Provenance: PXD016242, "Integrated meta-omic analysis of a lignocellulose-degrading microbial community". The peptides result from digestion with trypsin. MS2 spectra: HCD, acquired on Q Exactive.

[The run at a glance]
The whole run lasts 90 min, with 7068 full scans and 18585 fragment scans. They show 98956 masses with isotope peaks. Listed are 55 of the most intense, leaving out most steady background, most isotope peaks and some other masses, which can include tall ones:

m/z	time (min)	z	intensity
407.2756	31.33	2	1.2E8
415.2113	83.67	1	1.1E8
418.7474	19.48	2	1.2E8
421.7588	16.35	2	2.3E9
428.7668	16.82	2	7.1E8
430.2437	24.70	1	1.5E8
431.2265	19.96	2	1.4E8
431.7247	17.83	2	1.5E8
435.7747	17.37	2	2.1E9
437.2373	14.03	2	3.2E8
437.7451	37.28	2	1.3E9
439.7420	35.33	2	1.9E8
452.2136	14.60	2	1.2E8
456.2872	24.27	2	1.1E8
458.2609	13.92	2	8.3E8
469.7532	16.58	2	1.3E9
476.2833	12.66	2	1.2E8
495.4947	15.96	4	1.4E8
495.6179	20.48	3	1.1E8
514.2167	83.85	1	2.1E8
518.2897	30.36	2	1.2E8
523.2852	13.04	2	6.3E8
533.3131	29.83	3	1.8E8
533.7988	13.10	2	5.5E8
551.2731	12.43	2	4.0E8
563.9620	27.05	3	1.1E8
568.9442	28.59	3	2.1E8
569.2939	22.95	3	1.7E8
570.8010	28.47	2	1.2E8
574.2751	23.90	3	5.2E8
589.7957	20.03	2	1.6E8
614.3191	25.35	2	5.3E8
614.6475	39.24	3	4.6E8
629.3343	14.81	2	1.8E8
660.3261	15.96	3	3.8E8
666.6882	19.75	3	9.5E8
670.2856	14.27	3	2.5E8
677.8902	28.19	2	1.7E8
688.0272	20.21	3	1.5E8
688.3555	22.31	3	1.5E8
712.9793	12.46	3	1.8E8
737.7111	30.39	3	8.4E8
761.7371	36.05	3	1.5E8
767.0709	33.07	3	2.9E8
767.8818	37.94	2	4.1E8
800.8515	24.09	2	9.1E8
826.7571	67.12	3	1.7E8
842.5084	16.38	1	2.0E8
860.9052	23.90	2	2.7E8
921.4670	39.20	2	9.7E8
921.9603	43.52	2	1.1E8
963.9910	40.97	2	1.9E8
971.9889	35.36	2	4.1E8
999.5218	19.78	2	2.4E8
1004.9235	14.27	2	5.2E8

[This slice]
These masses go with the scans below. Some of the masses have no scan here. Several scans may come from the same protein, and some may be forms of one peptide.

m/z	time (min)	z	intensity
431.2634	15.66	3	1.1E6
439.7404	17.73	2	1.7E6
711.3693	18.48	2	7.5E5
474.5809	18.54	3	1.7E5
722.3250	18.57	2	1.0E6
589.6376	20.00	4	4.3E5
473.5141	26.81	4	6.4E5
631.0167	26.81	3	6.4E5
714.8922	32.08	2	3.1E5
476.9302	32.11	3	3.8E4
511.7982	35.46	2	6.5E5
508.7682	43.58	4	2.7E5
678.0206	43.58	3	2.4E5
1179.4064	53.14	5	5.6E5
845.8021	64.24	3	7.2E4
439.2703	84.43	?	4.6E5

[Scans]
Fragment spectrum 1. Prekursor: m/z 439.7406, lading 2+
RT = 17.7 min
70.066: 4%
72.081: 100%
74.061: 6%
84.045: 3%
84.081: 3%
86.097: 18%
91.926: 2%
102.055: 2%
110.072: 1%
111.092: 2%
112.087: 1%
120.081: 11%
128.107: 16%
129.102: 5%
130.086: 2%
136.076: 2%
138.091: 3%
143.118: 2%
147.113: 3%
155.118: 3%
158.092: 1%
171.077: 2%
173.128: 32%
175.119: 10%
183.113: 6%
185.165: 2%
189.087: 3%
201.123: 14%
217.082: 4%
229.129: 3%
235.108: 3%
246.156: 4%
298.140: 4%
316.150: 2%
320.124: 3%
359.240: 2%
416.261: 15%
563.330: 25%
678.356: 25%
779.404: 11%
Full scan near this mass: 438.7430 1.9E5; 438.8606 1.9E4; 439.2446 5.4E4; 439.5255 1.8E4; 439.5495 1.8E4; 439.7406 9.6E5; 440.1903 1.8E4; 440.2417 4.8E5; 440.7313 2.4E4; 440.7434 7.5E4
Peak labels:
mz,ion
175.119,y1
246.156,y2
359.240,y3
416.261,y4
563.330,y5
678.356,y6
779.404,y7
201.123,b2
316.150,b3
158.092,y1-NH3
229.129,y2-NH3
183.113,b2-H2O
298.140,b3-H2O
173.128,a2
189.087,int(TD-CO)
217.082,int(TD)
320.124,int(DFG)
72.081,immonium V
74.061,immonium T
86.097,immonium L/I
112.087,immonium R-NH3
120.081,immonium F
Best match: VTDFGIAR
Match confidence: almost certain, 99%
Other possibilities: none in contention
From: non-specific serine/threonine protein kinase (Cthe_0574, A3DCY1, Acetivibrio thermocellus)

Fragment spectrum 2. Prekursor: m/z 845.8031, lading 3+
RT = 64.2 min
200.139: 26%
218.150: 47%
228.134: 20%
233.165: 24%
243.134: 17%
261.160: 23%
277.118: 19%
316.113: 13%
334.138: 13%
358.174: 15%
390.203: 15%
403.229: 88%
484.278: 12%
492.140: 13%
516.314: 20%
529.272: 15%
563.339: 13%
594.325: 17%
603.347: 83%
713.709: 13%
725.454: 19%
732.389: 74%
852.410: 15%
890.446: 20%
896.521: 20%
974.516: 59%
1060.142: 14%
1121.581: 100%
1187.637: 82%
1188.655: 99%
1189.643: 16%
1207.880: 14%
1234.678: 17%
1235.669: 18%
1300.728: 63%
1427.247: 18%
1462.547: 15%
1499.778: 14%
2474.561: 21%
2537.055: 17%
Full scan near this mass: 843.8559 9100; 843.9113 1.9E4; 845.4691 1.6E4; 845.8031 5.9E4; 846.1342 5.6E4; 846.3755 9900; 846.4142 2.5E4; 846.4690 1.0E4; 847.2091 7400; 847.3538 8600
Peak labels:
mz,ion
218.150,y2
403.229,y4
516.314,y5
603.347,y6
732.389,y7
974.516,y9
1121.581,y10
1234.678,y11
725.454,b6
896.521,b8
1187.637,b11
594.325,b11^2+
1300.728,b12
200.139,y2-H2O
228.134,int(IN)
233.165,int(IF-CO)
243.134,int(EI)
261.160,int(IF)
277.118,int(FE)
390.203,int(IFE)
484.278,int(LQEI)
Best match: KLQEILGNFSGIIFELESINAAK at M+1
Match confidence: almost certain, 99%
Other possibilities: none in contention
From: N-acetyltransferase domain-containing protein (Cthe_2999, A3DJR6, Acetivibrio thermocellus)

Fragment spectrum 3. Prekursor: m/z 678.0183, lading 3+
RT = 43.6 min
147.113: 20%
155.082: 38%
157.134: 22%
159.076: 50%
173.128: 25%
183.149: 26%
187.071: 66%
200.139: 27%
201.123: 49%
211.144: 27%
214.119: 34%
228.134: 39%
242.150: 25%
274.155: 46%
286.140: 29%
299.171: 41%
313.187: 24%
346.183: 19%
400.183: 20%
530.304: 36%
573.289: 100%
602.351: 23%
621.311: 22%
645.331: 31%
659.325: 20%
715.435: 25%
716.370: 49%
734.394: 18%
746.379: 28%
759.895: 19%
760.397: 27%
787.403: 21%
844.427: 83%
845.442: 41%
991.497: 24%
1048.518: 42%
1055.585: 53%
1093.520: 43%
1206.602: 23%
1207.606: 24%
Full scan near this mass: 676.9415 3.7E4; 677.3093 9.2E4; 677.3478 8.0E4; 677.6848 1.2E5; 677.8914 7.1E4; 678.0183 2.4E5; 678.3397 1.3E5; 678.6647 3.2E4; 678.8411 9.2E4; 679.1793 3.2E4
Peak labels:
mz,ion
147.113,y1
621.311,y5
734.394,y6
1093.520,y9
1206.602,y10
759.895,y13^2+
187.071,b2
286.140,b3
400.183,b4
659.325,y11-NH3^2+
159.076,a2
299.171,int(NIA)
313.187,int(AIQ)
760.397,y13^2+ 13C
1207.606,y10 13C
Best match: DAVNIAIQIC[Carbamidomethyl]QAIEHAHK at M+1
Match confidence: highly likely, 90%
Other possibilities: none in contention
From: non-specific serine/threonine protein kinase (Cthe_0574, A3DCY1, Acetivibrio thermocellus)

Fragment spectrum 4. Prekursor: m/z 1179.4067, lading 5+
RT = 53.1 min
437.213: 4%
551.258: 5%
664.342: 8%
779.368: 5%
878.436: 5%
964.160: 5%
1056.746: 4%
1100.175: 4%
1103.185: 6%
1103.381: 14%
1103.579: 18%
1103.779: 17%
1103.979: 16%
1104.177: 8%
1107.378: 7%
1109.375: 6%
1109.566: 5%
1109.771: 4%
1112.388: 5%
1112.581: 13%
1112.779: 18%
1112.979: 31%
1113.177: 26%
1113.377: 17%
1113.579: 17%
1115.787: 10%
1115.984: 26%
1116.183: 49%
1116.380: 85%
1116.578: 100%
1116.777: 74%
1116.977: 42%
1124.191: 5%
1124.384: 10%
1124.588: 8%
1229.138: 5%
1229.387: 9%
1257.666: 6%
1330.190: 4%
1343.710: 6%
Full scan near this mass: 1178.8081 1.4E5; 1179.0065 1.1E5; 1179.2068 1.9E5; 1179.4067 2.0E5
Peak labels: no assignments
Best match: no peptide assigned

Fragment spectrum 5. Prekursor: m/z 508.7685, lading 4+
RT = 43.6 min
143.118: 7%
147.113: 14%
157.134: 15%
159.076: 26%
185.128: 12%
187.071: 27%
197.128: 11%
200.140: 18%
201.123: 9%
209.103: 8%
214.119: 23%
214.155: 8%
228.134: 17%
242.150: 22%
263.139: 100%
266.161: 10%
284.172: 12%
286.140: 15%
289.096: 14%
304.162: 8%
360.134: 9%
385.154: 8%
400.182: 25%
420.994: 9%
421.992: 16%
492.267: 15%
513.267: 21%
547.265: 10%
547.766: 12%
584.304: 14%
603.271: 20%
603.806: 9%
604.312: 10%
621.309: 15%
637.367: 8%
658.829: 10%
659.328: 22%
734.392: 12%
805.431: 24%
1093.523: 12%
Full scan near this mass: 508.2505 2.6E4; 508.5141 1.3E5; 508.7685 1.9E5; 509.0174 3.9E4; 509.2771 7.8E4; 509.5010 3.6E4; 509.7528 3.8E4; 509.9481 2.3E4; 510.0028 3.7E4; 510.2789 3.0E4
Peak labels:
mz,ion
147.113,y1
284.172,y2
492.267,y4
621.309,y5
734.392,y6
805.431,y7
1093.523,y9
547.265,y9^2+
603.806,y10^2+
187.071,b2
286.140,b3
400.182,b4
513.267,b5
584.304,b6
266.161,y2-H2O
658.829,y11-H2O^2+
659.328,y11-NH3^2+
159.076,a2
157.134,int(IA-CO)
185.128,int(IA)
200.140,int(NI-CO)
209.103,int(HA)
214.119,int(VN)
214.155,int(IQ-CO)
228.134,int(NI)
242.150,int(IQ)
289.096,int(C[Carbamidomethyl]Q)
360.134,int(C[Carbamidomethyl]QA)
547.766,y9^2+ 13C
604.312,y10^2+ 13C
Best match: DAVNIAIQIC[Carbamidomethyl]QAIEHAHK at M+1
Match confidence: almost certain, 99%
Other possibilities: none in contention
From: non-specific serine/threonine protein kinase (Cthe_0574, A3DCY1, Acetivibrio thermocellus)

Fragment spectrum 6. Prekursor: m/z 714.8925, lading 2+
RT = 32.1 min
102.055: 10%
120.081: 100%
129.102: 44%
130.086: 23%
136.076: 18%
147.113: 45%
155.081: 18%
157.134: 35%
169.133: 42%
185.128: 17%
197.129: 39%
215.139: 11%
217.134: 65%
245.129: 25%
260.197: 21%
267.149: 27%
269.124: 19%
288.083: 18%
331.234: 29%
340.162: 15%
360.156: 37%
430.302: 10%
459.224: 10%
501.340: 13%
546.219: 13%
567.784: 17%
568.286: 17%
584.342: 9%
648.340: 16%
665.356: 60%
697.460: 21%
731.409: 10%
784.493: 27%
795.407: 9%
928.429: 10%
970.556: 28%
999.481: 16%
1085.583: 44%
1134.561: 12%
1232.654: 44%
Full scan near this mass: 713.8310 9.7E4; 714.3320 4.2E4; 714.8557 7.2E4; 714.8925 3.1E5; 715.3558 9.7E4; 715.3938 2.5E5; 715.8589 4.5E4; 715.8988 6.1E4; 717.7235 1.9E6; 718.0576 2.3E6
Peak labels:
mz,ion
147.113,y1
260.197,y2
331.234,y3
430.302,y4
501.340,y5
697.460,y7
784.493,y8
970.556,y10
1085.583,y11
1232.654,y12
665.356,y13^2+
197.129,b2
459.224,b4
999.481,b10
129.102,y1-H2O
130.086,y1-NH3
169.133,a2
157.134,int(AI-CO)
185.128,int(AI)
217.134,int(PF-CO)
245.129,int(PF)
360.156,int(PFD)
546.219,int(PFDGE)
102.055,immonium E
120.081,immonium F
Best match: VPFDGESPVAVAIK
Match confidence: almost certain, 99%
Other possibilities: none in contention
From: non-specific serine/threonine protein kinase (Cthe_0574, A3DCY1, Acetivibrio thermocellus)

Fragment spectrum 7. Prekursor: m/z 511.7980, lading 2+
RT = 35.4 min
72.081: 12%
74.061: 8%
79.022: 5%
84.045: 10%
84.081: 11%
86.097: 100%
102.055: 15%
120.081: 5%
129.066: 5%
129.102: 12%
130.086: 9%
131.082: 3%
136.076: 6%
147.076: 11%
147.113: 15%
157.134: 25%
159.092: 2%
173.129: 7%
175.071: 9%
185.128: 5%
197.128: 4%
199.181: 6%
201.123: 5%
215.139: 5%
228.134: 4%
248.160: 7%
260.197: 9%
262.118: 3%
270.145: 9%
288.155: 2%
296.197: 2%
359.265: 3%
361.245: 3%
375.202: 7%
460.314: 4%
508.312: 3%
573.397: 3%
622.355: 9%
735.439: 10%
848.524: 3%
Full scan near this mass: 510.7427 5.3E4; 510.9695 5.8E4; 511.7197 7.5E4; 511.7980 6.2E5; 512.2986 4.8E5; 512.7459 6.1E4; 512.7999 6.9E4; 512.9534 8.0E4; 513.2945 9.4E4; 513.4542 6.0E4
Peak labels:
mz,ion
147.113,y1
248.160,y2
361.245,y3
508.312,y4
622.355,y5
735.439,y6
848.524,y7
175.071,b2
288.155,b3
129.102,y1-H2O
130.086,y1-NH3
270.145,b3-H2O
147.076,a2
173.129,int(SL-CO)
197.128,int(LT-H2O)
201.123,int(SL)
215.139,int(LT)
228.134,int(IN)
262.118,int(NF)
375.202,int(INF)
74.061,immonium T
84.081,immonium K-NH3
86.097,immonium L/I
120.081,immonium F
Best match: SSLINFLTK
Match confidence: almost certain, 99%
Other possibilities: none in contention
From: Probable GTP-binding protein EngB (engB, L7VQX8, Thermoclostridium stercorarium)

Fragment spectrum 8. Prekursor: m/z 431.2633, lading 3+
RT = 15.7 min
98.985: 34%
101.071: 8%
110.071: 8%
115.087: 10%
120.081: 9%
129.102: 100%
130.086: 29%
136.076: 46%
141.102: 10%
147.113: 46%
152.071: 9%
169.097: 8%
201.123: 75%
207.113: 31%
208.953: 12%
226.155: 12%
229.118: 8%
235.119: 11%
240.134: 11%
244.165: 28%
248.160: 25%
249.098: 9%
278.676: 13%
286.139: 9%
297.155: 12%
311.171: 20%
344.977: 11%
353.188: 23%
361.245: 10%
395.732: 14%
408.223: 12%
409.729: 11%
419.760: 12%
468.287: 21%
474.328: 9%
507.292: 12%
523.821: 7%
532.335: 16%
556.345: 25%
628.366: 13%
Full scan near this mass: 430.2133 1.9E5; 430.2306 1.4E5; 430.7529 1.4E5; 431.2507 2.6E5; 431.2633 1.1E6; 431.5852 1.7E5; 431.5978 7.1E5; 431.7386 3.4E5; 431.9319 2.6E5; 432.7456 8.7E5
Peak labels:
mz,ion
147.113,y1
248.160,y2
361.245,y3
474.328,y4
419.760,y7^2+
468.287,y8^2+
532.335,y9^2+
229.118,b2
353.188,b6^2+
409.729,b7^2+
129.102,y1-H2O
130.086,y1-NH3
523.821,y9-NH3^2+
201.123,a2
110.071,immonium H
Best match: DIKPHNILLTK
Match confidence: almost certain, 99%
Other possibilities: none in contention
From: non-specific serine/threonine protein kinase (Cthe_0574, A3DCY1, Acetivibrio thermocellus)

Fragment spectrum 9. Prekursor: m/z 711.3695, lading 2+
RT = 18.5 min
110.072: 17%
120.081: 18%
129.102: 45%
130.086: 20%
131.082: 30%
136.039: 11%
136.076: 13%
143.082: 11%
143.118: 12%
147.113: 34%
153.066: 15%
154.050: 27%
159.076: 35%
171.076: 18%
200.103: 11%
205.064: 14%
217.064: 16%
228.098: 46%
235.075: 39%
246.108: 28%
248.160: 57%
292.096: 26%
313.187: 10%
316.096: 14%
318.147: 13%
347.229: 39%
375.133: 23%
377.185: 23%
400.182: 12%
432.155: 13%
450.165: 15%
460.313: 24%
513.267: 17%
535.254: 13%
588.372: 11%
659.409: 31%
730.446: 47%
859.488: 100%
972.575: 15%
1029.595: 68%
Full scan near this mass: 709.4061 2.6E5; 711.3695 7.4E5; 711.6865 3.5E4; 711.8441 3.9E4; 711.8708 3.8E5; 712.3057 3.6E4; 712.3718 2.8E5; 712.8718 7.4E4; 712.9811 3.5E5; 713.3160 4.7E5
Peak labels:
mz,ion
147.113,y1
248.160,y2
347.229,y3
460.313,y4
588.372,y5
659.409,y6
730.446,y7
859.488,y8
972.575,y9
1029.595,y10
159.076,b2
246.108,b3
450.165,b5
129.102,y1-H2O
130.086,y1-NH3
228.098,b3-H2O
375.133,b4-H2O
432.155,b5-H2O
131.082,a2
143.082,int(AA)
200.103,int(AQ)
205.064,int(M[Oxidation]G)
217.064,int(SM[Oxidation]-H2O)
235.075,int(SM[Oxidation])
292.096,int(SM[Oxidation]G)
313.187,int(AQI)
318.147,int(M[Oxidation]GI)
400.182,int(EAAQ)
Best match: SASM[Oxidation]GIEAAQIVTK
Match confidence: almost certain, 99%
Other possibilities: none in contention
From: Uncharacterized protein family UPF0029, Impact, N-terminal protein (Cthe_2078, A3DH56, Acetivibrio thermocellus)

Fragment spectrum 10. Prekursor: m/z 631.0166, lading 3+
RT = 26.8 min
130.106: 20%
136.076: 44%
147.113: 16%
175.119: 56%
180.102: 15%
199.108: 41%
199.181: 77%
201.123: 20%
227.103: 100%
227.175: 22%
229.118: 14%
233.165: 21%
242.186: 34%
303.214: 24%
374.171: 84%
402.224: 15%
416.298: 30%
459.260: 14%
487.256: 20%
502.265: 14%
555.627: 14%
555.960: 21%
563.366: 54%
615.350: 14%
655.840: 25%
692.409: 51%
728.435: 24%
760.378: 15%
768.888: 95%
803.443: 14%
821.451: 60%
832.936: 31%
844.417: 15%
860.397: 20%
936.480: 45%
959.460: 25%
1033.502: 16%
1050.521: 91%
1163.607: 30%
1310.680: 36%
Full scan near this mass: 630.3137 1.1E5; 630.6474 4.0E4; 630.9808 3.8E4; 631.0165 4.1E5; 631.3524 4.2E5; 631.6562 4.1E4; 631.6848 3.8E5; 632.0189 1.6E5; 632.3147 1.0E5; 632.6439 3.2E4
Peak labels:
mz,ion
175.119,y1
303.214,y2
416.298,y3
563.366,y4
692.409,y5
821.451,y6
936.480,y7
1050.521,y8
1163.607,y9
1310.680,y10
655.840,y10^2+
768.888,y12^2+
832.936,y13^2+
555.627,y13^3+
227.175,b2
728.435,b6
803.443,y6-H2O
402.224,y6-H2O^2+
1033.502,y8-NH3
760.378,y12-NH3^2+
199.181,a2
199.108,int(PE-CO)
227.103,int(PE)
242.186,int(LK)
374.171,int(PEF)
487.256,int(PEFI)
502.265,int(KPEF)
555.960,y13^3+ 13C
Best match: ILKPEFINDEEFLKR
Match confidence: almost certain, 99%
Other possibilities: none in contention
From: non-specific serine/threonine protein kinase (Cthe_0574, A3DCY1, Acetivibrio thermocellus)

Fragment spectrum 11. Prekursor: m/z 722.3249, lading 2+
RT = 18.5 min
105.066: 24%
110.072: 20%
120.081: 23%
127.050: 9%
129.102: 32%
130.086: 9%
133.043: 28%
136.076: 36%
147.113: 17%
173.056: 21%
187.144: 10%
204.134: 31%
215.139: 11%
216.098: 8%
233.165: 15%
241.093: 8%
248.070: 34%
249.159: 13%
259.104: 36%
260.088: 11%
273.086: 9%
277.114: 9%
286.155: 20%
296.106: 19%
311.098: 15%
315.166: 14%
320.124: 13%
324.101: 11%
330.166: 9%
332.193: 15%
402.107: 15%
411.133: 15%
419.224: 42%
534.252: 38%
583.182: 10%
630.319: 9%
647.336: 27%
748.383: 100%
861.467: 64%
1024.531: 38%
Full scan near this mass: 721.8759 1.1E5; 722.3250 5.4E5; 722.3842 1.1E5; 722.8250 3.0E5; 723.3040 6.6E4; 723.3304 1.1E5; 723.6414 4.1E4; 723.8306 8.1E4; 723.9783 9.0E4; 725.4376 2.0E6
Peak labels:
mz,ion
147.113,y1
204.134,y2
332.193,y3
419.224,y4
534.252,y5
647.336,y6
748.383,y7
861.467,y8
1024.531,y9
173.056,b2
260.088,b3
583.182,b5
129.102,y1-H2O
130.086,y1-NH3
315.166,y3-NH3
402.107,b4-H2O
187.144,int(IT-CO)
215.139,int(IT)
216.098,int(SQ)
248.070,int(SC[Carbamidomethyl])
296.106,int(C[Carbamidomethyl]Y-CO)
324.101,int(C[Carbamidomethyl]Y)
330.166,int(TLD)
411.133,int(SC[Carbamidomethyl]Y)
133.043,immonium C(cam)
136.076,immonium Y
Best match: GDSC[Carbamidomethyl]YITLDSQGK
Match confidence: almost certain, 99%
Other possibilities: none in contention
From: Uncharacterized protein family UPF0029, Impact, N-terminal protein (Cthe_2078, A3DH56, Acetivibrio thermocellus)

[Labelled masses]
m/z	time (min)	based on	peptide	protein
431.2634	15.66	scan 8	DIKPHNILLTK	non-specific serine/threonine protein kinase (A3DCY1)
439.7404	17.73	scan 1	VTDFGIAR	non-specific serine/threonine protein kinase (A3DCY1)
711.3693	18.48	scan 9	SASM[Oxidation]GIEAAQIVTK	Uncharacterized protein family UPF0029, Impact, N-terminal protein (A3DH56)
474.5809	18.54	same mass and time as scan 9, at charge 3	SASM[Oxidation]GIEAAQIVTK	Uncharacterized protein family UPF0029, Impact, N-terminal protein (A3DH56)
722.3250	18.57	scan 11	GDSC[Carbamidomethyl]YITLDSQGK	Uncharacterized protein family UPF0029, Impact, N-terminal protein (A3DH56)
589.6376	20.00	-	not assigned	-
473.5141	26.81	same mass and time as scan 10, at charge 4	ILKPEFINDEEFLKR	non-specific serine/threonine protein kinase (A3DCY1)
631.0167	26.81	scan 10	ILKPEFINDEEFLKR	non-specific serine/threonine protein kinase (A3DCY1)
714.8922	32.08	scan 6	VPFDGESPVAVAIK	non-specific serine/threonine protein kinase (A3DCY1)
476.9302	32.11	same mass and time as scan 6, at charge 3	VPFDGESPVAVAIK	non-specific serine/threonine protein kinase (A3DCY1)
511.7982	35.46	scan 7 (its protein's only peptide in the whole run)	SSLINFLTK	engB (rests on one peptide)
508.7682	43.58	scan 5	DAVNIAIQIC[Carbamidomethyl]QAIEHAHK at M+1	non-specific serine/threonine protein kinase (A3DCY1)
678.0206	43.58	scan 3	DAVNIAIQIC[Carbamidomethyl]QAIEHAHK at M+1	non-specific serine/threonine protein kinase (A3DCY1)
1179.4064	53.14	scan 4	not assigned	-
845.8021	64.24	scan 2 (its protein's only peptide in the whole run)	KLQEILGNFSGIIFELESINAAK at M+1	N-acetyltransferase domain-containing protein (A3DJR6) (rests on one peptide)
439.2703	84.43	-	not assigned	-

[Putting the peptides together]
- Scans 1, 3, 5, 6, 8 and 10: 5 peptides of non-specific serine/threonine protein kinase (Cthe_0574, A3DCY1, Acetivibrio thermocellus). These scans cover residues 40-54, 109-126, 133-143, 149-156 and 207-220 of its 703 residues.
- Scans 9 and 11: 2 peptides of Uncharacterized protein family UPF0029, Impact, N-terminal protein (Cthe_2078, A3DH56, Acetivibrio thermocellus). These scans cover residues 120-133 and 202-214 of its 219 residues.